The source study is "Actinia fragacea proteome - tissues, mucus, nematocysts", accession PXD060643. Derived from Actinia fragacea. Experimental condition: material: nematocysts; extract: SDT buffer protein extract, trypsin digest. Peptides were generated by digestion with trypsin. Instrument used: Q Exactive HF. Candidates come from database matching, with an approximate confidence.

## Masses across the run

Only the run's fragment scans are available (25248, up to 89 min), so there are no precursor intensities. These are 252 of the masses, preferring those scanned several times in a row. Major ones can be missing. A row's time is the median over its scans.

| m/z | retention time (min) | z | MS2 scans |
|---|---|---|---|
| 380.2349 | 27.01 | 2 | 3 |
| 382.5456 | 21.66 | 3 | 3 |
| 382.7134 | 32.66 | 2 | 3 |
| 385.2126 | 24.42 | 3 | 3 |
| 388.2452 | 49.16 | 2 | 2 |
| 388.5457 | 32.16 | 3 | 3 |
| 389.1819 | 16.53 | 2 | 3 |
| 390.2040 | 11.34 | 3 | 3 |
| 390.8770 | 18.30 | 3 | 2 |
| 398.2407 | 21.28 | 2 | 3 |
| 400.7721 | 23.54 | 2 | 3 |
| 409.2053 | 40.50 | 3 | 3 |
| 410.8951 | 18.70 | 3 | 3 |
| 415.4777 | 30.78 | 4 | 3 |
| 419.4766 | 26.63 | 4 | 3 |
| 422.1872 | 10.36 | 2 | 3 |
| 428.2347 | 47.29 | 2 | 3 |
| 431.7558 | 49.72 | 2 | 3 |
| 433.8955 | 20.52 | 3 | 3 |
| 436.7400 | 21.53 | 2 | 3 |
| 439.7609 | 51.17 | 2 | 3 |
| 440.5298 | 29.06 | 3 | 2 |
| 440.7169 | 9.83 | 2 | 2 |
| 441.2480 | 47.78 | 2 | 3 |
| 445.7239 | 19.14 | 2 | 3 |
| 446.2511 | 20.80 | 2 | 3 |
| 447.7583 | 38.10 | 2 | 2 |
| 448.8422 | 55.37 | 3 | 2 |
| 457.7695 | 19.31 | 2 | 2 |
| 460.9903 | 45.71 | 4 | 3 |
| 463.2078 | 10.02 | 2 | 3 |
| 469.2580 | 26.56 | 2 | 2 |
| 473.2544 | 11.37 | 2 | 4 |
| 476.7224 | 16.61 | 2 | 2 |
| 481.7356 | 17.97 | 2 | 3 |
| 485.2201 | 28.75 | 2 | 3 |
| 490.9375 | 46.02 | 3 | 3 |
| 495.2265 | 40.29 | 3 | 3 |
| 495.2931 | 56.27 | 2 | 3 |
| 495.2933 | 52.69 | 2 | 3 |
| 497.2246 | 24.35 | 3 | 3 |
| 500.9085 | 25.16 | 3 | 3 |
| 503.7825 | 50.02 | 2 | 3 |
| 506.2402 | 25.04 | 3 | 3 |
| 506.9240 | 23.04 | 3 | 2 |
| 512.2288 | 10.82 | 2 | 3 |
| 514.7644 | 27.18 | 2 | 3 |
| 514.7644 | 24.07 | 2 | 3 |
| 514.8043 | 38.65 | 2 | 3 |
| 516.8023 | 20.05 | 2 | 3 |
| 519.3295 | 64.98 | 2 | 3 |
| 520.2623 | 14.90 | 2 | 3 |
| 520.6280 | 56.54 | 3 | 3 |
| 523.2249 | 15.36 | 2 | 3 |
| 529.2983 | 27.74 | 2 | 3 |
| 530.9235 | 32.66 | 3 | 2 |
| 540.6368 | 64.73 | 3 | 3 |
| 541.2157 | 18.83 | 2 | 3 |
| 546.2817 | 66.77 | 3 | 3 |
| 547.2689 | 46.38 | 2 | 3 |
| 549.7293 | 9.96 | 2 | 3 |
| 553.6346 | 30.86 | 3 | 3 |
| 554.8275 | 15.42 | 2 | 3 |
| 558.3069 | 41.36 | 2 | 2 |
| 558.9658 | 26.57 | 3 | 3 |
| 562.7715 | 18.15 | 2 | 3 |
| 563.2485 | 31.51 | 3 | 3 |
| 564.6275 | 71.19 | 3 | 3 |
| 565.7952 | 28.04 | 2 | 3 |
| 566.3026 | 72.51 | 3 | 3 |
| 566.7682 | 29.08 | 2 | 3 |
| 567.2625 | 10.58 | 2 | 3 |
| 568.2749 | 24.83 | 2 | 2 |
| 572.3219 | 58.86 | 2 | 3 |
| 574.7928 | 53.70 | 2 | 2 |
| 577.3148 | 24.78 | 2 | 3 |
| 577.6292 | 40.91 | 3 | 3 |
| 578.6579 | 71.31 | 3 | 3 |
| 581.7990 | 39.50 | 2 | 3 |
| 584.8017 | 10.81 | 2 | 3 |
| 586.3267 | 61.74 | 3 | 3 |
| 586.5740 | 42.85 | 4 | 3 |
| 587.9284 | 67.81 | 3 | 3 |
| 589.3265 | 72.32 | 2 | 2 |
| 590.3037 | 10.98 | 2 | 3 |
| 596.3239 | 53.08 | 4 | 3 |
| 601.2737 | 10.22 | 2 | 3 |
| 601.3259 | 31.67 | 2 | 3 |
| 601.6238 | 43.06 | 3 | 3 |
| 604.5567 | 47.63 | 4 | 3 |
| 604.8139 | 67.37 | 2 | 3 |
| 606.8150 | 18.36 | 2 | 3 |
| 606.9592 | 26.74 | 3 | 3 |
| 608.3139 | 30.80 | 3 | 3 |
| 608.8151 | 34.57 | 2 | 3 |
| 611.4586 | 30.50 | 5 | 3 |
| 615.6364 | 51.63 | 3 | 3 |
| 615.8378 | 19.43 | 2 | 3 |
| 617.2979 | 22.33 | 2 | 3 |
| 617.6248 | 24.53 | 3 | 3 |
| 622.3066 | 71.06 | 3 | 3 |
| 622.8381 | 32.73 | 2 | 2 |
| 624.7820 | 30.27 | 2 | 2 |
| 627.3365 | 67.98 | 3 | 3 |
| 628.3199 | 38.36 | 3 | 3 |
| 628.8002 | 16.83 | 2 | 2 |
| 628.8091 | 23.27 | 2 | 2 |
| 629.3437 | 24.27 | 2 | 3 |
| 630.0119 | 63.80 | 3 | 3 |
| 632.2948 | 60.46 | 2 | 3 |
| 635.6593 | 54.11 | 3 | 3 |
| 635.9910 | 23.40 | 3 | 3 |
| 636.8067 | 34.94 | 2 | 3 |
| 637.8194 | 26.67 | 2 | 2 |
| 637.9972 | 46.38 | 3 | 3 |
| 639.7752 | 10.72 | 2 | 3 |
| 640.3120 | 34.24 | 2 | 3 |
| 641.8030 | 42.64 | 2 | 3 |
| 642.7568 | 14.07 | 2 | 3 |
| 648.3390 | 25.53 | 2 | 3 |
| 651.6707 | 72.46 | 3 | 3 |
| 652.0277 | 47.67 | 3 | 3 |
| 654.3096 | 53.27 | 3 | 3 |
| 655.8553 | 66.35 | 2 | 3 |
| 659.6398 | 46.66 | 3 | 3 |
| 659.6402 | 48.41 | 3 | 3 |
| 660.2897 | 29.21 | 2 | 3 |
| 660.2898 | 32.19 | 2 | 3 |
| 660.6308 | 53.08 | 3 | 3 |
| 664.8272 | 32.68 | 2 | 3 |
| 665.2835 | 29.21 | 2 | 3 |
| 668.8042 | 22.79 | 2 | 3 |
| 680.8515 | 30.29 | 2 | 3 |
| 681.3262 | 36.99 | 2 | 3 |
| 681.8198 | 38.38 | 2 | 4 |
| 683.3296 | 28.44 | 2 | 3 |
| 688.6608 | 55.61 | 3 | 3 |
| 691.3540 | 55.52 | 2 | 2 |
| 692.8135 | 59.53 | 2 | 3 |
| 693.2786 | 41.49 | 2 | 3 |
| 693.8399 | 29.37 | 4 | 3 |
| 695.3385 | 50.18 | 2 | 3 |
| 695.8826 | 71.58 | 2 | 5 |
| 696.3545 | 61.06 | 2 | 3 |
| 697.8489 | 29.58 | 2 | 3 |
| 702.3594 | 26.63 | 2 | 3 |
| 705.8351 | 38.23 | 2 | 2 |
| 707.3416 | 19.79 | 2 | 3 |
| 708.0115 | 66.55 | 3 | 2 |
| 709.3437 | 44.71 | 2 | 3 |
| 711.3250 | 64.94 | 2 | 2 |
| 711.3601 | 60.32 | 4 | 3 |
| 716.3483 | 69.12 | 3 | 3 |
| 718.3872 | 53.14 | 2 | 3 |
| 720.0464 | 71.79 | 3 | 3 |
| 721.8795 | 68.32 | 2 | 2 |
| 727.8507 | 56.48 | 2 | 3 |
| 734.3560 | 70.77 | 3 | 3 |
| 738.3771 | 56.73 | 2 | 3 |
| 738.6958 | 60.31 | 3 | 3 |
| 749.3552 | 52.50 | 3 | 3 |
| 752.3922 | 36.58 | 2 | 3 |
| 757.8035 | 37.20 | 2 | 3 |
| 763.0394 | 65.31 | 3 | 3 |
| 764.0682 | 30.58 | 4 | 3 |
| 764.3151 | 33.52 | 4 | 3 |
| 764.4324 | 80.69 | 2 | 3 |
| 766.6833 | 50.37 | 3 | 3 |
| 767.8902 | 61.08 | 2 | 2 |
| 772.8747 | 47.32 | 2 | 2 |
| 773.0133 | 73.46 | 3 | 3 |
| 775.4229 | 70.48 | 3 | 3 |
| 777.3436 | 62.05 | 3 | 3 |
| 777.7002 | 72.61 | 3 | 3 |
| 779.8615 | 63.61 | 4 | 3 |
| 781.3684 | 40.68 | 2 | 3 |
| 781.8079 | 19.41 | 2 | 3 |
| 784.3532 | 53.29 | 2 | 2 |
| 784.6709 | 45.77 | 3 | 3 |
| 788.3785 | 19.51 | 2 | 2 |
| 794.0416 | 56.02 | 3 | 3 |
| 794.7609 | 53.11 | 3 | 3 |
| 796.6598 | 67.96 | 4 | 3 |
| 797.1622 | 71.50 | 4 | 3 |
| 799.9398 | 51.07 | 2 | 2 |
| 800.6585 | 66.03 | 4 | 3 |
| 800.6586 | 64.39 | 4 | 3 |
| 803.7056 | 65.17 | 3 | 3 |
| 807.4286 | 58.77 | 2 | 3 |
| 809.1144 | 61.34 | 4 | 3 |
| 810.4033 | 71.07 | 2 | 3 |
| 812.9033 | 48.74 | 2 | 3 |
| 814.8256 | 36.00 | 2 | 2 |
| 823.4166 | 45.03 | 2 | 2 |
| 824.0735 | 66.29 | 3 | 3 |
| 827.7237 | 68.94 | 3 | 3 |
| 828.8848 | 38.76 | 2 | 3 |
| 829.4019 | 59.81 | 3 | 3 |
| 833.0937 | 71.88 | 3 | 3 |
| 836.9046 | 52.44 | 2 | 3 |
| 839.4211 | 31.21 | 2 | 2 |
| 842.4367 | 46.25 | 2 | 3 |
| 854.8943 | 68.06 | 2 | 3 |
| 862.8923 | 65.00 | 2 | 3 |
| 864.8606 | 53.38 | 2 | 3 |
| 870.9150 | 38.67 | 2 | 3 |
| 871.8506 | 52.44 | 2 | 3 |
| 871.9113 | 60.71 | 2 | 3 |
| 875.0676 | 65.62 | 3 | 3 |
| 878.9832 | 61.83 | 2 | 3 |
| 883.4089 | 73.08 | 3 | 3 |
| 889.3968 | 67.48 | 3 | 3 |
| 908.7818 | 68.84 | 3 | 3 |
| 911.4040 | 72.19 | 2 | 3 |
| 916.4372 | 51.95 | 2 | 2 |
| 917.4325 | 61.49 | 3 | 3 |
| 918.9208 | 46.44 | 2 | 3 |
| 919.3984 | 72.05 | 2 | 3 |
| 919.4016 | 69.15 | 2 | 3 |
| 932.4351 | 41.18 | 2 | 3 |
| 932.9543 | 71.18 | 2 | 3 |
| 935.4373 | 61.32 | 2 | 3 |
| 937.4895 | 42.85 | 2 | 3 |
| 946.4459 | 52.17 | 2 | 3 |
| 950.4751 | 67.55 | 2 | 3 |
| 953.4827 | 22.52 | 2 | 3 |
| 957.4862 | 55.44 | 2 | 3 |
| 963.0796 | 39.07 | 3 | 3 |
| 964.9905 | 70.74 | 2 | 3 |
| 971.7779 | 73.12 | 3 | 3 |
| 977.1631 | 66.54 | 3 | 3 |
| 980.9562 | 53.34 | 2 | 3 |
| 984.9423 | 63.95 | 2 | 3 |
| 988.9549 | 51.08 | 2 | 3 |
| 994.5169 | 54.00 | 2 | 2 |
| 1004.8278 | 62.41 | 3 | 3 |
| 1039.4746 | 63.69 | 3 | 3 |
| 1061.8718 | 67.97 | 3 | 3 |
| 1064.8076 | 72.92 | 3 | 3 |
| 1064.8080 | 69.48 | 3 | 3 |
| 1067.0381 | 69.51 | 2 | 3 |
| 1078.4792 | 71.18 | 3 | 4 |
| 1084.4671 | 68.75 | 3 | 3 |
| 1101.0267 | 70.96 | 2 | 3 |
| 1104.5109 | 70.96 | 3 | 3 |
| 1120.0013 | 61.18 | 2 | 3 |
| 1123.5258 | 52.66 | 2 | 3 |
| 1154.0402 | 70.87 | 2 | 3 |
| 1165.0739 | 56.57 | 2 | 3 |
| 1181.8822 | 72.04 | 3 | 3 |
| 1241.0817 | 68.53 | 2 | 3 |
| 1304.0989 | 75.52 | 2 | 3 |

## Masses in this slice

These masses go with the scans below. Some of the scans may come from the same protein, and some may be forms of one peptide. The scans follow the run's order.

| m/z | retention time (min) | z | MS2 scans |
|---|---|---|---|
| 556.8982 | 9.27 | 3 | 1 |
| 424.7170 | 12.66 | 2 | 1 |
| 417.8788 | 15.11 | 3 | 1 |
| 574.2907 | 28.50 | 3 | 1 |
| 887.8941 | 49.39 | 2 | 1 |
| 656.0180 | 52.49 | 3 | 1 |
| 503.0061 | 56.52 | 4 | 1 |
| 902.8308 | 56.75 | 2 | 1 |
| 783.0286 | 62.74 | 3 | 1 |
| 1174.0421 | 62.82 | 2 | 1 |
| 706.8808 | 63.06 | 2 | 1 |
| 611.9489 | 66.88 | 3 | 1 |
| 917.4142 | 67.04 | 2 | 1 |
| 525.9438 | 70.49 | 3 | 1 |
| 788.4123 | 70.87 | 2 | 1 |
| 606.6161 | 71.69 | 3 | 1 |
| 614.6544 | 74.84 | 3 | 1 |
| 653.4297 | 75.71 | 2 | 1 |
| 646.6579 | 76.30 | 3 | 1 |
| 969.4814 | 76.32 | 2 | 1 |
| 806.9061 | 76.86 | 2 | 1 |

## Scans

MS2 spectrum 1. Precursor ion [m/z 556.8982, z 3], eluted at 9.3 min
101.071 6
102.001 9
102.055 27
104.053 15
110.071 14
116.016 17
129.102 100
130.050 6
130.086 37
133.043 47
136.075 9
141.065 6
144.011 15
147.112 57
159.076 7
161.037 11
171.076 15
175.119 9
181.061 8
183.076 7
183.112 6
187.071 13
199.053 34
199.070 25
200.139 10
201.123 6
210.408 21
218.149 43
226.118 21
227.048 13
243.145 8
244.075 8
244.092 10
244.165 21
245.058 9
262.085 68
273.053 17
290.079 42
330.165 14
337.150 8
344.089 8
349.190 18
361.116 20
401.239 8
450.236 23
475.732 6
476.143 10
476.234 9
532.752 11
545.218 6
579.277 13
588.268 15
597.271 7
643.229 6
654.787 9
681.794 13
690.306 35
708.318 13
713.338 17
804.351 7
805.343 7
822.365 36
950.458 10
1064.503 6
Fragment matches: 147.112: y_1 | 218.149: y_2 | 349.190: y_3 | 450.236: y_4 | 579.277: y_5 | 708.318: y_6 | 822.365: y_7 | 950.458: y_8 | 475.732: y_8++ | 1064.503: y_9 | 532.752: y_9++ | 597.271: y_10++ | 654.787: y_11++ | 690.306: y_12++ | 290.079: b_2 | 361.116: b_3 | 476.143: b_4 | 129.102: y_1-H2O | 130.086: y_1-NH3 | 200.139: y_2-H2O | 201.123: y_2-NH3 | 804.351: y_7-H2O | 805.343: y_7-NH3 | 588.268: y_10-H2O++ | 681.794: y_12-NH3++ | 133.043: a_1 | 262.085: a_2 | 159.076: int. AD-CO | 187.071: int. AD | 243.145: int. NK | 244.092: int. EN | 102.055: imm. E | 104.053: imm. M
Match: C(cam)EADENKNEETMAK - confident, 99%

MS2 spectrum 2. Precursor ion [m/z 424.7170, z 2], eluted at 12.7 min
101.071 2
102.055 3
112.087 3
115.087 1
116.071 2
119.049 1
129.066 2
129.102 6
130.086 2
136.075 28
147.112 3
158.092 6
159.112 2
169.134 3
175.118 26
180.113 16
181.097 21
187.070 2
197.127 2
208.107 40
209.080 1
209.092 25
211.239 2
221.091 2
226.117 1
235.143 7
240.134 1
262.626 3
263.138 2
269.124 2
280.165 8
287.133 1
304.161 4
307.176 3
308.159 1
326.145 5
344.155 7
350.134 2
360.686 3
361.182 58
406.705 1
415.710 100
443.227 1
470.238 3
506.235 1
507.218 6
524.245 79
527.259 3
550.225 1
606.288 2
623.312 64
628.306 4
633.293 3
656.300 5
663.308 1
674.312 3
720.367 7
Fragment matches: 175.118: y_1 | 304.161: y_2 | 361.182: y_3 | 524.245: y_4 | 262.626: y_4++ | 623.312: y_5 | 720.367: y_6 | 360.686: y_6++ | 226.117: b_2 | 674.312: b_6 | 158.092: y_1-NH3 | 287.133: y_2-NH3 | 344.155: y_3-NH3 | 506.235: y_4-H2O | 507.218: y_4-NH3 | 606.288: y_5-NH3 | 208.107: b_2-H2O | 209.092: b_2-NH3 | 307.176: b_3-H2O | 308.159: b_3-NH3 | 470.238: b_4-H2O | 527.259: b_5-H2O | 656.300: b_6-H2O | 101.071: a_1 | 415.710: prec-H2O++ | 169.134: int. PV-CO | 187.070: int. GE | 197.127: int. PV | 221.091: int. YG | 235.143: int. VY-CO | 263.138: int. VY | 350.134: int. YGE | 102.055: imm. E | 112.087: imm. R-NH3 | 136.075: imm. Y
Match: QPVYGER - confident, 99%

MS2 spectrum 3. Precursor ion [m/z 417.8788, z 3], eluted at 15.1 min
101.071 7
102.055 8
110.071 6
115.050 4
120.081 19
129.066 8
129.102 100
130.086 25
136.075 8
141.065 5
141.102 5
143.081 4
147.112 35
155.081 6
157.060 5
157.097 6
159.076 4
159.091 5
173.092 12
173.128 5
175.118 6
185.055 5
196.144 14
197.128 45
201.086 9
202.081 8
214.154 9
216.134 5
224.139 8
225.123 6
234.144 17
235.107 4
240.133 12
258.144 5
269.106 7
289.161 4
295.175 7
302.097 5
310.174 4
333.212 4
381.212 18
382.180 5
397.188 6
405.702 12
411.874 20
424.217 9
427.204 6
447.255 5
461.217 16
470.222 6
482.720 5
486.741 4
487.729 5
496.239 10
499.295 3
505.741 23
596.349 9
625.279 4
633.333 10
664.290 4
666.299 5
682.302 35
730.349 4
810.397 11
Fragment matches: 147.112: y_1 | 234.144: y_2 | 381.212: y_3 | 496.239: y_4 | 625.279: y_5 | 682.302: y_6 | 810.397: y_7 | 405.702: y_7++ | 470.222: y_8++ | 505.741: y_9++ | 129.102: y_1-H2O | 130.086: y_1-NH3 | 216.134: y_2-H2O | 664.290: y_6-H2O | 397.188: y_7-NH3++ | 461.217: y_8-H2O++ | 224.139: b_2-H2O | 225.123: b_2-NH3 | 295.175: b_3-H2O | 424.217: b_4-H2O | 427.204: b_8-H2O++ | 101.071: a_1 | 214.154: a_2 | 411.874: prec-H2O+++ | 173.092: int. AE-CO | 201.086: int. AE | 235.107: int. FS | 240.133: int. EK-H2O | 258.144: int. EK | 302.097: int. GED | 102.055: imm. E | 120.081: imm. F
Match: QLAEKGEDFSK - confident, 99%

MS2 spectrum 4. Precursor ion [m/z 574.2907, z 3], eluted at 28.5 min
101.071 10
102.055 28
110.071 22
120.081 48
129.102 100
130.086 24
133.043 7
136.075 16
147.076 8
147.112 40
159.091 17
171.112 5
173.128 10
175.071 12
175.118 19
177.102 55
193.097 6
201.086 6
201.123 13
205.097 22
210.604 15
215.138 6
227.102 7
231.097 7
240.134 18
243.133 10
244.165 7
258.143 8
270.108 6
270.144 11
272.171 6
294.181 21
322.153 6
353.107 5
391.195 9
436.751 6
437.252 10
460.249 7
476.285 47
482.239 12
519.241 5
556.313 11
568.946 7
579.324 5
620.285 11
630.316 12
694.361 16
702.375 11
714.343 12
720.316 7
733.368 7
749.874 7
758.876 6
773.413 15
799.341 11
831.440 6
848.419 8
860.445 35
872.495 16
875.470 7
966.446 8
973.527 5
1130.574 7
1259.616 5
Fragment matches: 147.112: y_1 | 294.181: y_2 | 872.495: y_7 | 436.751: y_7++ | 1130.574: y_9 | 1259.616: y_10 | 630.316: y_10++ | 694.361: y_11++ | 758.876: y_12++ | 205.097: b_2 | 720.316: b_6 | 714.343: b_12++ | 129.102: y_1-H2O | 130.086: y_1-NH3 | 749.874: y_12-H2O++ | 177.102: a_2 | 579.324: int. PVRPE | 102.055: imm. E | 120.081: imm. F
Match: GFEKEEEPVRPEFK - confident, 99%

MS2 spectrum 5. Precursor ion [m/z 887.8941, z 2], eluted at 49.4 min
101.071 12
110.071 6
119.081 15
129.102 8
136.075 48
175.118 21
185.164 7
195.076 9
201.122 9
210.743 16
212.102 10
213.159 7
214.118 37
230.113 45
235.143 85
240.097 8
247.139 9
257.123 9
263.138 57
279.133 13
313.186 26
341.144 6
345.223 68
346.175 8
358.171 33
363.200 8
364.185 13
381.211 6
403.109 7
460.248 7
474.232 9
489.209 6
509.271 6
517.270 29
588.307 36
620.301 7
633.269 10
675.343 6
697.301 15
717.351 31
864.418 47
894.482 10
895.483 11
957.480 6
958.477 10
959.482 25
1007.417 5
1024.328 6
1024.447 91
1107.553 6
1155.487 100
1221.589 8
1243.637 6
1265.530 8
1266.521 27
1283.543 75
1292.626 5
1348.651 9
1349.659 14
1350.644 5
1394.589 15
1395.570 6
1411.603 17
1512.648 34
Fragment matches: 175.118: y_1 | 345.223: y_3 | 460.248: y_4 | 517.270: y_5 | 588.307: y_6 | 717.351: y_7 | 864.418: y_8 | 1024.447: y_9 | 1155.487: y_10 | 1283.543: y_11 | 1411.603: y_12 | 1512.648: y_13 | 263.138: b_2 | 364.185: b_3 | 620.301: b_5 | 1007.417: y_9-NH3 | 1265.530: y_11-H2O | 1266.521: y_11-NH3 | 633.269: y_11-H2O++ | 1394.589: y_12-NH3 | 697.301: y_12-H2O++ | 346.175: b_3-H2O | 474.232: b_4-H2O | 235.143: a_2 | 201.122: int. VT | 212.102: int. TQ-H2O | 230.113: int. TQ | 257.123: int. QQ | 358.171: int. TQQ | 489.209: int. TQQM | 101.071: imm. Q | 136.075: imm. Y
Match: YVTQQMC(cam)FEAGDGLR - confident, 99%

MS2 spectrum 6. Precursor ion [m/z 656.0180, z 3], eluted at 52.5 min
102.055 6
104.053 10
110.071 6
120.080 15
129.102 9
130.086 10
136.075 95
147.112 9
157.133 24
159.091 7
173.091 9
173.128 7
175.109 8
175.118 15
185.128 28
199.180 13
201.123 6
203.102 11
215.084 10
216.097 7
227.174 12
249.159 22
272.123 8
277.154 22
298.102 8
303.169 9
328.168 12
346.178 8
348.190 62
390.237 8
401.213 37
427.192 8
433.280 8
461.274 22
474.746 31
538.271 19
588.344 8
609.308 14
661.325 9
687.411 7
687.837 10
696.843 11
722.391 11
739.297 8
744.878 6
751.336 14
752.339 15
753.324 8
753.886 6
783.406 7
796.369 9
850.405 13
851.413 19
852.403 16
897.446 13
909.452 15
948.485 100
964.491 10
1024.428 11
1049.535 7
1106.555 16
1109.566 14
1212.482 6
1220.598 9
Fragment matches: 175.118: y_1 | 401.213: y_3 | 538.271: y_4 | 609.308: y_5 | 722.391: y_6 | 948.485: y_8 | 474.746: y_8++ | 1049.535: y_9 | 1106.555: y_10 | 1220.598: y_11 | 661.325: y_12++ | 696.843: y_13++ | 185.128: b_2 | 348.190: b_3 | 461.274: b_4 | 687.837: y_13-H2O++ | 744.878: y_14-NH3++ | 157.133: a_2 | 433.280: a_4 | 173.091: int. AT | 199.180: int. LI-CO | 216.097: int. TN | 227.174: int. LI | 249.159: int. LY-CO | 277.154: int. LY | 390.237: int. LYL | 102.055: imm. E | 110.071: imm. H | 136.075: imm. Y
Match: ALYLIATNGTPELAHPER - confident, 99%

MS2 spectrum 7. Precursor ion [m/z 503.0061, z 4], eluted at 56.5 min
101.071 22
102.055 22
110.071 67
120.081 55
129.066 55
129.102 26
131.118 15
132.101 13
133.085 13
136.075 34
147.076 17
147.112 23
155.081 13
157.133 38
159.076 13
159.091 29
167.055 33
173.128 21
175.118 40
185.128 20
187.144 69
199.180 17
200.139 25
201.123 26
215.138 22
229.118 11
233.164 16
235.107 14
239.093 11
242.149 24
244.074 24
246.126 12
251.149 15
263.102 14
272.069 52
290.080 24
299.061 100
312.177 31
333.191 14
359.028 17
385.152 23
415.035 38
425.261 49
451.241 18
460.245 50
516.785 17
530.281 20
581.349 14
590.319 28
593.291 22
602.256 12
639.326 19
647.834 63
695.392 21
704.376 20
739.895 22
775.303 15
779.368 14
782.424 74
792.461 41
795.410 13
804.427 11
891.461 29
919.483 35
Fragment matches: 175.118: y_1 | 312.177: y_2 | 425.261: y_3 | 581.349: y_5 | 695.392: y_6 | 782.424: y_7 | 919.483: y_8 | 460.245: y_8++ | 516.785: y_9++ | 590.319: y_10++ | 647.834: y_11++ | 704.376: y_12++ | 739.895: y_13++ | 290.080: b_2 | 602.256: b_5 | 451.241: y_8-H2O++ | 639.326: y_11-NH3++ | 795.410: y_14-NH3++ | 272.069: b_2-H2O | 385.152: b_3-H2O | 102.055: a_1 | 157.133: int. AL-CO | 185.128: int. AL | 201.123: int. LD-CO | 229.118: int. LD | 235.107: int. DF-CO | 242.149: int. LQ | 251.149: int. LH | 263.102: int. DF | 101.071: imm. Q | 110.071: imm. H | 120.081: imm. F
Match: EC(cam)LQALDFLHSNGVIHR - confident, 99%

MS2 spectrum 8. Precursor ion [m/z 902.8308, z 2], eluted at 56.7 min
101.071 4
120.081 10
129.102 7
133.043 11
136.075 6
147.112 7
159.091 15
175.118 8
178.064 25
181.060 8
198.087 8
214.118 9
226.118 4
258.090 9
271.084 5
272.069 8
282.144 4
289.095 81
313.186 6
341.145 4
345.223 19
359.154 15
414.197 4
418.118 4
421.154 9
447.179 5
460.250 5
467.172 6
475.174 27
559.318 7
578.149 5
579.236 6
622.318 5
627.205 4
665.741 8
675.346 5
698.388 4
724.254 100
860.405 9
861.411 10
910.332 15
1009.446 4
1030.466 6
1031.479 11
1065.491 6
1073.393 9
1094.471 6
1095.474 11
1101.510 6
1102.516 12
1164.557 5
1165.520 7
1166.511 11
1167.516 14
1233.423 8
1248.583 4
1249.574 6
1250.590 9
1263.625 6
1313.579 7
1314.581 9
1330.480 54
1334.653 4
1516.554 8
Fragment matches: 147.112: y_1 | 467.172: y_3 | 627.205: y_4 | 724.254: y_5 | 910.332: y_6 | 1073.393: y_7 | 1233.423: y_8 | 1330.480: y_9 | 665.741: y_9++ | 1516.554: y_10 | 289.095: b_2 | 475.174: b_3 | 129.102: y_1-H2O | 271.084: b_2-H2O | 272.069: b_2-NH3 | 133.043: a_1 | 447.179: a_3 | 258.090: int. PC(cam) | 418.118: int. PC(cam)C(cam) | 421.154: int. PC(cam)Y | 578.149: int. PC(cam)C(cam)C(cam) | 101.071: imm. Q | 136.075: imm. Y | 159.091: imm. W
Match: C(cam)QWPC(cam)YWPC(cam)C(cam)C(cam)K - confident, 99%

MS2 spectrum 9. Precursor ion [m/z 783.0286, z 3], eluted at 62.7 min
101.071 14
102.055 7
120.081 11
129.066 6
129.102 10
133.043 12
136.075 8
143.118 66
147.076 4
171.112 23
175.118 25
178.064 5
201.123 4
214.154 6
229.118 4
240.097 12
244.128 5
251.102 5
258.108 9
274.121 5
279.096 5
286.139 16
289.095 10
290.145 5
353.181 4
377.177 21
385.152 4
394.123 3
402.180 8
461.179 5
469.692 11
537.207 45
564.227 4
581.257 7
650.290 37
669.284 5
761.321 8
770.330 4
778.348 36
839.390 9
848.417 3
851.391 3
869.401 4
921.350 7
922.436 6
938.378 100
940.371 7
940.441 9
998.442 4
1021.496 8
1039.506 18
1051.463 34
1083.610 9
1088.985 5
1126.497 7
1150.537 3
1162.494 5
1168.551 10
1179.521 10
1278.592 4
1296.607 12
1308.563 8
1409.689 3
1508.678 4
Fragment matches: 175.118: y_1 | 290.145: y_2 | 377.177: y_3 | 537.207: y_4 | 650.290: y_5 | 778.348: y_6 | 938.378: y_7 | 469.692: y_7++ | 1051.463: y_8 | 1179.521: y_9 | 1308.563: y_10 | 1508.678: y_12 | 1088.985: y_17++ | 171.112: b_2 | 286.139: b_3 | 564.227: b_5 | 839.390: b_7 | 940.441: b_8 | 1039.506: b_9 | 1168.551: b_10 | 1296.607: b_11 | 1409.689: b_12 | 761.321: y_6-NH3 | 921.350: y_7-NH3 | 461.179: y_7-NH3++ | 1162.494: y_9-NH3 | 581.257: y_9-H2O++ | 922.436: b_8-H2O | 1021.496: b_9-H2O | 1150.537: b_10-H2O | 1278.592: b_11-H2O | 143.118: a_2 | 201.123: int. TV | 229.118: int. ID | 240.097: int. EQ-H2O | 244.128: int. DK | 251.102: int. DY-CO | 258.108: int. EQ | 274.121: int. IC(cam) | 279.096: int. DY | 289.095: int. C(cam)Q | 394.123: int. DYD | 402.180: int. QIC(cam) | 101.071: imm. Q | 102.055: imm. E | 120.081: imm. F | 133.043: imm. C(cam) | 136.075: imm. Y
Match: GIDYDKFTVEQIC(cam)QLC(cam)SDR - confident, 99%

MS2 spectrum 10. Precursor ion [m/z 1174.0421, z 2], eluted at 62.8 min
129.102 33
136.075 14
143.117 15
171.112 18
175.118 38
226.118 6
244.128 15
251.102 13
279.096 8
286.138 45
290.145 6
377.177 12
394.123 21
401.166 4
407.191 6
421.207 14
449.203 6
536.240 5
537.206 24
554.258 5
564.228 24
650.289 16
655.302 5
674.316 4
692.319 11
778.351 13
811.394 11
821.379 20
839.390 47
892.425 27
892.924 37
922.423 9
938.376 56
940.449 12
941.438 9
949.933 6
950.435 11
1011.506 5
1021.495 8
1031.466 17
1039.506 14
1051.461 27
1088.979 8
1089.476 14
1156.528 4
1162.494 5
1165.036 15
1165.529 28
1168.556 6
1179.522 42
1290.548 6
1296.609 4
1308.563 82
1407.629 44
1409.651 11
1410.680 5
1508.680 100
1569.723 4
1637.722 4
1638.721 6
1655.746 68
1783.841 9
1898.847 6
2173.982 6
Same neutral mass as scan 9, in a different charge state and at about the same time. Recurring here: that scan's y_5, y_6, y_7, y_8, y_9, y_10, y_12 and y_17++.
Fragment matches: 175.118: y_1 | 290.145: y_2 | 377.177: y_3 | 537.206: y_4 | 650.289: y_5 | 778.351: y_6 | 938.376: y_7 | 1051.461: y_8 | 1179.522: y_9 | 1308.563: y_10 | 1407.629: y_11 | 1508.680: y_12 | 1655.746: y_13 | 1783.841: y_14 | 892.425: y_14++ | 949.933: y_15++ | 1031.466: y_16++ | 1088.979: y_17++ | 171.112: b_2 | 286.138: b_3 | 449.203: b_4 | 564.228: b_5 | 692.319: b_6 | 839.390: b_7 | 1039.506: b_9 | 1168.556: b_10 | 1296.609: b_11 | 1569.723: b_13 | 1162.494: y_9-NH3 | 1290.548: y_10-H2O | 1637.722: y_13-H2O | 1638.721: y_13-NH3 | 674.316: b_6-H2O | 821.379: b_7-H2O | 922.423: b_8-H2O | 1021.495: b_9-H2O | 143.117: a_2 | 421.207: a_4 | 811.394: a_7 | 1011.506: a_9 | 1165.036: prec-H2O++ | 1165.529: prec-NH3++ | 244.128: int. DK | 251.102: int. DY-CO | 279.096: int. DY | 394.123: int. DYD | 407.191: int. YDK | 554.258: int. YDKF | 136.075: imm. Y | 892.924: y_14++ M+1 | 950.435: y_15++ M+1 | 1089.476: y_17++ M+1
Match: GIDYDKFTVEQIC(cam)QLC(cam)SDR - confident, 99%

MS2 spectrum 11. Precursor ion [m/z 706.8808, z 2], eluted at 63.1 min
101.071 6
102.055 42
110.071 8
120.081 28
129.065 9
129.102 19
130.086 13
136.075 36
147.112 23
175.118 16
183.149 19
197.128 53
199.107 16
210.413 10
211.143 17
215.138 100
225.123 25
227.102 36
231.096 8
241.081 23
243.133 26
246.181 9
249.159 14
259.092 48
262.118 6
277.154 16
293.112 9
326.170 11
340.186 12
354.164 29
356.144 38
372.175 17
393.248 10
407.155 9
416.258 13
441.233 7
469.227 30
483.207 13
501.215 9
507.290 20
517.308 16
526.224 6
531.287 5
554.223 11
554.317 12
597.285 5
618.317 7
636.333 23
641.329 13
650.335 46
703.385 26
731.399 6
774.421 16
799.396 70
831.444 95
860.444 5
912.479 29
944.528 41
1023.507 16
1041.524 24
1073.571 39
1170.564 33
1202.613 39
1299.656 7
Fragment matches: 175.118: y_1 | 416.258: y_4 | 517.308: y_5 | 703.385: y_6 | 774.421: y_7 | 831.444: y_8 | 944.528: y_9 | 1073.571: y_10 | 1202.613: y_11 | 1299.656: y_12 | 650.335: y_12++ | 211.143: b_2 | 340.186: b_3 | 469.227: b_4 | 641.329: y_12-H2O++ | 183.149: a_2 | 441.233: a_4 | 354.164: int. EEL-H2O | 356.144: int. PEE | 372.175: int. EEL | 597.285: int. PEELGA | 102.055: imm. E
Match: LPEELGAWTAAVR - confident, 99%

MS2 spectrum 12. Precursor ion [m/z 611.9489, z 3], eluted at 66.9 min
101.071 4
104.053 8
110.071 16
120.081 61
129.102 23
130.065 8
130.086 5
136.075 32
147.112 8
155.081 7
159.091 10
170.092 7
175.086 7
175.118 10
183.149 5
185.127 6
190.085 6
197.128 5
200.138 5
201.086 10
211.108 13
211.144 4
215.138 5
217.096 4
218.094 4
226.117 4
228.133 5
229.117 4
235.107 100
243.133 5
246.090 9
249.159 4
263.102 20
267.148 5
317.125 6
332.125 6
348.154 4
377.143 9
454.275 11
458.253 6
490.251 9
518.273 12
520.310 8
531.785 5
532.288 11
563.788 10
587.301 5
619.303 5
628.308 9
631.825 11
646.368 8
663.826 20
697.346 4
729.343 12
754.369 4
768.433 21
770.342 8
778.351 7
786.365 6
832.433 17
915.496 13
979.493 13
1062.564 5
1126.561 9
Fragment matches: 175.118: y_1 | 518.273: y_4 | 646.368: y_5 | 832.433: y_7 | 979.493: y_8 | 490.251: y_8++ | 1126.561: y_9 | 563.788: y_9++ | 628.308: y_10++ | 663.826: y_11++ | 729.343: y_12++ | 786.365: y_13++ | 263.102: b_2 | 377.143: b_3 | 454.275: y_4-CH4SO | 768.433: y_7-CH4SO | 915.496: y_8-CH4SO | 458.253: y_8-CH4SO++ | 1062.564: y_9-CH4SO | 531.785: y_9-CH4SO++ | 619.303: y_10-H2O++ | 631.825: y_11-CH4SO++ | 697.346: y_12-CH4SO++ | 754.369: y_13-CH4SO++ | 235.107: a_2 | 197.128: int. PV | 201.086: int. AE | 218.094: int. NM-CO | 246.090: int. NM | 317.125: int. NMA | 332.125: int. MAE | 348.154: int. AEF | 104.053: imm. M | 120.081: imm. F
Match: DFNMAEFFGEKPVM(ox)R - confident, 99%

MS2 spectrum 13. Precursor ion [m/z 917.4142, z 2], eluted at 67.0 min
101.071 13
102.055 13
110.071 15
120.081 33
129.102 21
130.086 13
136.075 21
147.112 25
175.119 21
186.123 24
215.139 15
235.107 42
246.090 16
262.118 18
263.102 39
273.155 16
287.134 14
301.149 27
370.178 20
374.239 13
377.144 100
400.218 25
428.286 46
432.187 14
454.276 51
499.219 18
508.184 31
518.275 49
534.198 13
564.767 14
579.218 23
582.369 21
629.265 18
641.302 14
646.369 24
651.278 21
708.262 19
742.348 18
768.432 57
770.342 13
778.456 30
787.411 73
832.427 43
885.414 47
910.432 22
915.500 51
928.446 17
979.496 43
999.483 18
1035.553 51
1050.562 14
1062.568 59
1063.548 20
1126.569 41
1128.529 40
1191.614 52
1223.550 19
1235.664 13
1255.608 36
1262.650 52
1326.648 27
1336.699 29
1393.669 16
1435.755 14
The same neutral mass as scan 12, at another charge and at about the same time. The peaks in common include that scan's b_2, b_3, y_1, y_4, y_5, y_7, y_8 and y_9.
Fragment matches: 175.119: y_1 | 518.275: y_4 | 646.369: y_5 | 832.427: y_7 | 979.496: y_8 | 1126.569: y_9 | 1255.608: y_10 | 1326.648: y_11 | 263.102: b_2 | 377.144: b_3 | 508.184: b_4 | 579.218: b_5 | 708.262: b_6 | 454.276: y_4-CH4SO | 582.369: y_5-CH4SO | 768.432: y_7-CH4SO | 915.500: y_8-CH4SO | 1062.568: y_9-CH4SO | 1191.614: y_10-CH4SO | 1262.650: y_11-CH4SO | 235.107: a_2 | 885.414: prec-CH4SO++ | 102.055: imm. E | 120.081: imm. F
Match: DFNMAEFFGEKPVM(ox)R - confident, 99%

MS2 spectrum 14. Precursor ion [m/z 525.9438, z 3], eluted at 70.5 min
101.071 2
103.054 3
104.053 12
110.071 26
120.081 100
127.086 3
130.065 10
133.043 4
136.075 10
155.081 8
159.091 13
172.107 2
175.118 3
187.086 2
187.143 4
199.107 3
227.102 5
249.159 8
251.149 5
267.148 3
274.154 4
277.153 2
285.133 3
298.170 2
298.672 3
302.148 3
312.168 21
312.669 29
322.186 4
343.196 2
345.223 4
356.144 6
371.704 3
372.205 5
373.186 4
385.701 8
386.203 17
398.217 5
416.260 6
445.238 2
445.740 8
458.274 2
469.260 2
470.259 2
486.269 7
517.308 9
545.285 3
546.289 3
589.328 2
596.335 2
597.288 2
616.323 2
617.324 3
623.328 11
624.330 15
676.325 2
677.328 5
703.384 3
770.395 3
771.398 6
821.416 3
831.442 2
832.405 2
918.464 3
Compared with scan 11, this peptide measures about 163.06 Da heavier. The peaks in common include that scan's y_1, y_4, y_5, y_6 and y_8.
Fragment matches: 175.118: y_1 | 345.223: y_3 | 416.260: y_4 | 517.308: y_5 | 703.384: y_6 | 831.442: y_8 | 277.153: b_2 | 249.159: a_2 | 136.075: imm. Y | 159.091: imm. W
Match: YLPEELGAWTAAVR - probable, 90%

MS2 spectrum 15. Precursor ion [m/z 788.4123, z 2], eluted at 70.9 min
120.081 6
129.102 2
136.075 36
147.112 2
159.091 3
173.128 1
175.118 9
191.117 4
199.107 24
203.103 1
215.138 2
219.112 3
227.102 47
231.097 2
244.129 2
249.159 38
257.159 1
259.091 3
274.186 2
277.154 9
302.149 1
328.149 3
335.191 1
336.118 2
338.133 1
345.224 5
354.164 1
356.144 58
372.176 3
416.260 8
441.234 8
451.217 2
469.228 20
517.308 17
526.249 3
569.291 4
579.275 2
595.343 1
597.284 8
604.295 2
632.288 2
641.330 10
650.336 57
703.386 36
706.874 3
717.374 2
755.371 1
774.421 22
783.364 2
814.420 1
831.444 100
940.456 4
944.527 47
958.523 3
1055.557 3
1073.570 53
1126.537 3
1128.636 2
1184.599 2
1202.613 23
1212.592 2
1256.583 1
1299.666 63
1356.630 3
The same neutral mass as scan 14, in a different charge state and at about the same time. Recurring here: that scan's b_2, y_1, y_3, y_4, y_5, y_6 and y_8.
Fragment matches: 175.118: y_1 | 274.186: y_2 | 345.224: y_3 | 416.260: y_4 | 517.308: y_5 | 703.386: y_6 | 774.421: y_7 | 831.444: y_8 | 944.527: y_9 | 1073.570: y_10 | 1202.613: y_11 | 1299.666: y_12 | 650.336: y_12++ | 706.874: y_13++ | 277.154: b_2 | 632.288: b_5 | 257.159: y_2-NH3 | 814.420: y_8-NH3 | 1055.557: y_10-H2O | 1184.599: y_11-H2O | 641.330: y_12-H2O++ | 249.159: a_2 | 604.295: a_5 | 199.107: int. PE-CO | 227.102: int. PE | 231.097: int. EE-CO | 244.129: int. TAA | 259.091: int. EE | 338.133: int. PEE-H2O | 354.164: int. EEL-H2O | 356.144: int. PEE | 372.176: int. EEL | 469.228: int. LPEE | 526.249: int. PEELG | 597.284: int. PEELGA | 136.075: imm. Y | 159.091: imm. W
Match: YLPEELGAWTAAVR - confident, 99%

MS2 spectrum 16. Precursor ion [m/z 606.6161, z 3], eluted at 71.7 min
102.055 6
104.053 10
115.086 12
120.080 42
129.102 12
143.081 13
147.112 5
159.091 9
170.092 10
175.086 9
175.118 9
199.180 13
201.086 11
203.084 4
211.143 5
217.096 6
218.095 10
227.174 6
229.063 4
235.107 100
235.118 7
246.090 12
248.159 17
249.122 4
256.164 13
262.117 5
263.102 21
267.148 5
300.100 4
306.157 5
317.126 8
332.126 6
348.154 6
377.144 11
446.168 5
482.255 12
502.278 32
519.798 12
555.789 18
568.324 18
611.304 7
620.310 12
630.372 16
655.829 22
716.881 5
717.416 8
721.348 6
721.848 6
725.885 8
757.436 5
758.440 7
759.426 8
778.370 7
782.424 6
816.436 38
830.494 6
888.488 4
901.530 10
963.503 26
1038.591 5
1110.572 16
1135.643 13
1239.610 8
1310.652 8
Relative to scan 13, this peptide measures about 15.99 Da lighter. Shared peaks include scan 13's b_2, b_3 and y_1. Moved by the same mass: scan 13's y_4 to 502.278, y_5 to 630.372, y_7 to 816.436, y_8 to 963.503, y_9 to 1110.572.
Fragment matches: 175.118: y_1 | 306.157: y_2 | 502.278: y_4 | 630.372: y_5 | 816.436: y_7 | 963.503: y_8 | 482.255: y_8++ | 1110.572: y_9 | 555.789: y_9++ | 1239.610: y_10 | 620.310: y_10++ | 1310.652: y_11 | 655.829: y_11++ | 721.348: y_12++ | 778.370: y_13++ | 263.102: b_2 | 377.144: b_3 | 611.304: y_10-H2O++ | 235.107: a_2 | 201.086: int. AE | 203.084: int. MA | 218.095: int. NM-CO | 246.090: int. NM | 262.117: int. FN | 317.126: int. NMA | 332.126: int. MAE | 348.154: int. AEF | 446.168: int. NMAE | 102.055: imm. E | 104.053: imm. M | 120.080: imm. F | 721.848: y_12++ M+1
Match: DFNMAEFFGEKPVMR - confident, 99%

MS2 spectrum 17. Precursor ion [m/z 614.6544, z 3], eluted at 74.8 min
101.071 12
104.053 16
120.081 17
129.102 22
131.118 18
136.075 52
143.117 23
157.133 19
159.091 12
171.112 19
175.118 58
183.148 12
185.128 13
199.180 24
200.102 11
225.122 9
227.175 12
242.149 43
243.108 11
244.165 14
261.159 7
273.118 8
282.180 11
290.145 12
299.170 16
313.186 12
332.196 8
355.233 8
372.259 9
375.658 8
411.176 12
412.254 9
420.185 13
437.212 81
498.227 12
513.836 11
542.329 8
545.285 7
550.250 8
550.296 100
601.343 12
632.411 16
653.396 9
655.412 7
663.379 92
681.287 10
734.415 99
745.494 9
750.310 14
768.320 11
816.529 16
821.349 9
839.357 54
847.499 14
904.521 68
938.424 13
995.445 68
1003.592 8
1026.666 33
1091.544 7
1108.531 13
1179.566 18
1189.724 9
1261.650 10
Fragment matches: 175.118: y_1 | 290.145: y_2 | 437.212: y_3 | 550.296: y_4 | 663.379: y_5 | 332.196: y_5++ | 734.415: y_6 | 847.499: y_7 | 904.521: y_8 | 1003.592: y_9 | 550.250: b_4 | 681.287: b_5 | 768.320: b_6 | 839.357: b_7 | 420.185: b_7++ | 938.424: b_8 | 995.445: b_9 | 498.227: b_9++ | 1108.531: b_10 | 1179.566: b_11 | 273.118: y_2-NH3 | 750.310: b_6-H2O | 375.658: b_6-H2O++ | 821.349: b_7-H2O | 411.176: b_7-H2O++ | 143.117: int. AV-CO | 157.133: int. LA-CO | 171.112: int. AV | 185.128: int. LA | 199.180: int. LL-CO | 227.175: int. LL | 261.159: int. LF | 355.233: int. GLAL | 104.053: imm. M | 120.081: imm. F | 136.075: imm. Y
Match: KEEYMSAVGLALLFDR - confident, 99%
Likely co-fragmented peptide: LQVAQLYPIAIFIKPK (3+), giving 242.149: b_2 | 244.165: y_2 | 372.259: y_3 | 412.254: b_4 | 632.411: y_5 | 653.396: b_6 | 745.494: y_6 | 816.529: y_7 | 1026.666: y_9 | 1189.724: y_10

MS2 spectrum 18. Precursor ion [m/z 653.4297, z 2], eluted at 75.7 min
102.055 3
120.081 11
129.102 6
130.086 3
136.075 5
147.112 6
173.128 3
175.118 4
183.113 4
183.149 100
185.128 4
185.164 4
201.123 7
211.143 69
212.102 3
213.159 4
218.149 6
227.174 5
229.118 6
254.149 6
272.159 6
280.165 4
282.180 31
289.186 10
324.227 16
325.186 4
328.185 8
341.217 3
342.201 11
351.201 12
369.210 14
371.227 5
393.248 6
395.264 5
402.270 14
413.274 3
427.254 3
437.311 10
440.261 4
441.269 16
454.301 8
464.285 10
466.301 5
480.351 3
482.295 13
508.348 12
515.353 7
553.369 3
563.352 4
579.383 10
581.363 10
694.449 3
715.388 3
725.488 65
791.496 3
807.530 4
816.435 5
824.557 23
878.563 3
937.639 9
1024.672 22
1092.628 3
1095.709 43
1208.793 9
Fragment matches: 147.112: y_1 | 218.149: y_2 | 289.186: y_3 | 402.270: y_4 | 515.353: y_5 | 725.488: y_7 | 824.557: y_8 | 937.639: y_9 | 1024.672: y_10 | 1095.709: y_11 | 1208.793: y_12 | 211.143: b_2 | 282.180: b_3 | 369.210: b_4 | 482.295: b_5 | 581.363: b_6 | 791.496: b_8 | 129.102: y_1-H2O | 130.086: y_1-NH3 | 201.123: y_2-NH3 | 272.159: y_3-NH3 | 807.530: y_8-NH3 | 351.201: b_4-H2O | 464.285: b_5-H2O | 563.352: b_6-H2O | 183.149: a_2 | 341.217: a_4 | 454.301: a_5 | 553.369: a_6 | 185.128: int. LA | 185.164: int. LV-CO | 213.159: int. LV | 227.174: int. LI | 324.227: int. PLI | 371.227: int. ASLV | 437.311: int. PLIL | 508.348: int. PLILA | 579.383: int. PLILAA
Match: PLASLVPLILAAK - confident, 99%

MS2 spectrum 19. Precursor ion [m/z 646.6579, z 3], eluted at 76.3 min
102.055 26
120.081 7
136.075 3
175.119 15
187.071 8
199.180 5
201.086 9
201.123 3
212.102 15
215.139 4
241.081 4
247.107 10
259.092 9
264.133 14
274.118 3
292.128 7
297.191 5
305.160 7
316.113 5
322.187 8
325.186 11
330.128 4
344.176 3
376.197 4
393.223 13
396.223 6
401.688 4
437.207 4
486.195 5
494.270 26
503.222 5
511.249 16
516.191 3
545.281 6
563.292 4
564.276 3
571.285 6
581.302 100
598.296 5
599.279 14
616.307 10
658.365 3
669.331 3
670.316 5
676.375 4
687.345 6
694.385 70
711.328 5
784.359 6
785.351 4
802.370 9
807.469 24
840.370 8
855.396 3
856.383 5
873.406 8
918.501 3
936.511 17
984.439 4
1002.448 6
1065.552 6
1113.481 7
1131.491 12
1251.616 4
Fragment matches: 175.119: y_1 | 322.187: y_2 | 393.223: y_3 | 494.270: y_4 | 581.302: y_5 | 694.385: y_6 | 807.469: y_7 | 936.511: y_8 | 1065.552: y_9 | 1251.616: y_11 | 292.128: b_2 | 503.222: b_4 | 616.307: b_5 | 687.345: b_6 | 802.370: b_7 | 873.406: b_8 | 1002.448: b_9 | 1131.491: b_10 | 305.160: y_2-NH3 | 376.197: y_3-NH3 | 563.292: y_5-H2O | 564.276: y_5-NH3 | 676.375: y_6-H2O | 918.501: y_8-H2O | 274.118: b_2-H2O | 486.195: b_4-NH3 | 598.296: b_5-H2O | 599.279: b_5-NH3 | 669.331: b_6-H2O | 670.316: b_6-NH3 | 784.359: b_7-H2O | 785.351: b_7-NH3 | 855.396: b_8-H2O | 856.383: b_8-NH3 | 984.439: b_9-H2O | 1113.481: b_10-H2O | 264.133: a_2 | 187.071: int. AD | 201.086: int. AE | 201.123: int. LS | 212.102: int. PN | 241.081: int. EE-H2O | 259.092: int. EE | 316.113: int. DAE | 325.186: int. PNI | 330.128: int. AEE | 396.223: int. PNIA | 511.249: int. PNIAD | 102.055: imm. E | 120.081: imm. F | 136.075: imm. Y
Match: QYPNIADAEELLSTAFR - confident, 99%

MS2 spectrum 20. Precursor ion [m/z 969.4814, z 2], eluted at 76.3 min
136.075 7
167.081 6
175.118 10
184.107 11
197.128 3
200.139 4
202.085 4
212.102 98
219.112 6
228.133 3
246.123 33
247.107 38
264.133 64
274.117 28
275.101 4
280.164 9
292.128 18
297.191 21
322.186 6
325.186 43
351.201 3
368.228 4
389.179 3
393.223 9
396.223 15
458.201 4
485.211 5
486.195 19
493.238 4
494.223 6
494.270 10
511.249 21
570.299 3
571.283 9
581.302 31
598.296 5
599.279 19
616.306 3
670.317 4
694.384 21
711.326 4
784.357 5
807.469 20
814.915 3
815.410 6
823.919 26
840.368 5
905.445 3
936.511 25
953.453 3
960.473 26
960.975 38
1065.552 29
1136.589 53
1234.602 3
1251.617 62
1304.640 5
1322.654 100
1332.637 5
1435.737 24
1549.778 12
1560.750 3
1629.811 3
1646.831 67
The same neutral mass as scan 19, in a different charge state and at about the same time. The peaks in common include that scan's y_3, y_4, y_5, y_6, y_7, y_8, y_9 and y_11.
Fragment matches: 175.118: y_1 | 322.186: y_2 | 393.223: y_3 | 494.270: y_4 | 581.302: y_5 | 694.384: y_6 | 807.469: y_7 | 936.511: y_8 | 1065.552: y_9 | 1136.589: y_10 | 1251.617: y_11 | 1322.654: y_12 | 1435.737: y_13 | 1549.778: y_14 | 1646.831: y_15 | 823.919: y_15++ | 905.445: y_16++ | 292.128: b_2 | 389.179: b_3 | 616.306: b_5 | 1304.640: y_12-H2O | 1629.811: y_15-NH3 | 814.915: y_15-H2O++ | 815.410: y_15-NH3++ | 274.117: b_2-H2O | 275.101: b_2-NH3 | 485.211: b_4-H2O | 486.195: b_4-NH3 | 598.296: b_5-H2O | 599.279: b_5-NH3 | 670.317: b_6-NH3 | 784.357: b_7-H2O | 264.133: a_2 | 960.473: prec-H2O++ | 960.975: prec-NH3++ | 184.107: int. PN-CO | 200.139: int. NI-CO | 212.102: int. PN | 219.112: int. AF | 228.133: int. NI | 325.186: int. PNI | 396.223: int. PNIA | 511.249: int. PNIAD | 136.075: imm. Y
Match: QYPNIADAEELLSTAFR - confident, 99%

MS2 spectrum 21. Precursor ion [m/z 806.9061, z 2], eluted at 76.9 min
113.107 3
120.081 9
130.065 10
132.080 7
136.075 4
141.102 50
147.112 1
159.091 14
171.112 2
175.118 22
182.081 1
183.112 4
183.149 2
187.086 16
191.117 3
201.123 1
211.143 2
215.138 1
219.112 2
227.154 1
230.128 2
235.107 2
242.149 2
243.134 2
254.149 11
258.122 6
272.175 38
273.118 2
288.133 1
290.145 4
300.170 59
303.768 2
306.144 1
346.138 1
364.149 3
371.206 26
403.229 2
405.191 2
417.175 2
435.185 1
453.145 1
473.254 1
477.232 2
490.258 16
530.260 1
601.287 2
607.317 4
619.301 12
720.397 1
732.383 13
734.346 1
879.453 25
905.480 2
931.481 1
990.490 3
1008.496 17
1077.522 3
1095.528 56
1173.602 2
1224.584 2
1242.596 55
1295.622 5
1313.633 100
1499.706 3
Fragment matches: 175.118: y_1 | 290.145: y_2 | 403.229: y_3 | 490.258: y_4 | 619.301: y_5 | 732.383: y_6 | 879.453: y_7 | 1008.496: y_8 | 1095.528: y_9 | 1242.596: y_10 | 1313.633: y_11 | 1499.706: y_12 | 300.170: b_2 | 371.206: b_3 | 734.346: b_6 | 273.118: y_2-NH3 | 601.287: y_5-H2O | 990.490: y_8-H2O | 1077.522: y_9-H2O | 1224.584: y_10-H2O | 1295.622: y_11-H2O | 272.175: a_2 | 183.112: int. SI-H2O | 191.117: int. AF-CO | 201.123: int. SI | 215.138: int. LE-CO | 219.112: int. AF | 230.128: int. WA-CO | 235.107: int. FS | 243.134: int. LE | 258.122: int. WA | 288.133: int. AFS-H2O | 306.144: int. AFS | 346.138: int. FSE-H2O | 364.149: int. FSE | 405.191: int. WAF | 435.185: int. AFSE | 477.232: int. SEFL | 120.081: imm. F | 159.091: imm. W
Match: LWAFSEFLESIDR - confident, 99%

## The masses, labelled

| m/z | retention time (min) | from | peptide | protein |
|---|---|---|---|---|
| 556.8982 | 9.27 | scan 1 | C(cam)EADENKNEETMAK | Anoctamin (A0A6P8IKI0) |
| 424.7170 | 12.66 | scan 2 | QPVYGER | Uncharacterized protein LOC116306116 (A0A6P8IXB5) |
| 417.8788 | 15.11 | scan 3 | QLAEKGEDFSK | Uncharacterized protein LOC116306116 (A0A6P8IXB5) |
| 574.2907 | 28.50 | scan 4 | GFEKEEEPVRPEFK | Anoctamin (A0A6P8IKI0) |
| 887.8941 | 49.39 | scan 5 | YVTQQMC(cam)FEAGDGLR | Anoctamin (A0A6P8IKI0) |
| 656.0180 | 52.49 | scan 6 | ALYLIATNGTPELAHPER | non-specific serine/threonine protein kinase (A0A6P8IM83) |
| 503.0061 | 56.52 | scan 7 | EC(cam)LQALDFLHSNGVIHR | non-specific serine/threonine protein kinase (A0A6P8IM83) |
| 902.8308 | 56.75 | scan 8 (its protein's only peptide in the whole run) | C(cam)QWPC(cam)YWPC(cam)C(cam)C(cam)K | 5'-3' exoribonuclease 2-like isoform X1 (A0A6P8HG67) (rests on one peptide) |
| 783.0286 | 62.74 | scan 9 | GIDYDKFTVEQIC(cam)QLC(cam)SDR | Uncharacterized protein LOC116306116 (A0A6P8IXB5) |
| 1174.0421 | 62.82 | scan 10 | GIDYDKFTVEQIC(cam)QLC(cam)SDR | Uncharacterized protein LOC116306116 (A0A6P8IXB5) |
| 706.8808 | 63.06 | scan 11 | LPEELGAWTAAVR | Uncharacterized protein LOC116306116 (A0A6P8IXB5) |
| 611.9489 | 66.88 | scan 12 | DFNMAEFFGEKPVM(ox)R | Uncharacterized protein LOC116306116 (A0A6P8IXB5) |
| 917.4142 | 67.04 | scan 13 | DFNMAEFFGEKPVM(ox)R | Uncharacterized protein LOC116306116 (A0A6P8IXB5) |
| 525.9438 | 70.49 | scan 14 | YLPEELGAWTAAVR | Uncharacterized protein LOC116306116 (A0A6P8IXB5) |
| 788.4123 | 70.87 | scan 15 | YLPEELGAWTAAVR | Uncharacterized protein LOC116306116 (A0A6P8IXB5) |
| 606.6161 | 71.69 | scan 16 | DFNMAEFFGEKPVMR | Uncharacterized protein LOC116306116 (A0A6P8IXB5) |
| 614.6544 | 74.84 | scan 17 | KEEYMSAVGLALLFDR | Uncharacterized protein LOC116306116 (A0A6P8IXB5) |
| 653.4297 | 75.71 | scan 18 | PLASLVPLILAAK | non-specific serine/threonine protein kinase (A0A6P8IM83) |
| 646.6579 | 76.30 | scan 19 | QYPNIADAEELLSTAFR | Uncharacterized protein LOC116306116 (A0A6P8IXB5) |
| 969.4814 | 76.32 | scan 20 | QYPNIADAEELLSTAFR | Uncharacterized protein LOC116306116 (A0A6P8IXB5) |
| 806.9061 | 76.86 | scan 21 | LWAFSEFLESIDR | Uncharacterized protein LOC116306116 (A0A6P8IXB5) |

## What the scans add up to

- Scans 1, 4 and 5: 3 peptides of Anoctamin (LOC116301913, A0A6P8IKI0, Actinia tenebrosa). These scans cover residues 52-65, 195-209 and 387-400 of its 859 residues.
- Scans 2, 3, 9, 10, 11, 12, 13, 14, 15, 16, 17, 19, 20 and 21: 9 peptides of Uncharacterized protein LOC116306116 (LOC116306116, A0A6P8IXB5, Actinia tenebrosa). These scans cover residues 85-108, 142-160, 219-232, 331-337, 354-368, 413-428 and 528-544 of its 558 residues.
- Scans 6, 7 and 18: 3 peptides of non-specific serine/threonine protein kinase (LOC116302521, A0A6P8IM83, Actinia tenebrosa). These scans cover residues 72-88, 172-189 and 226-238 of its 245 residues.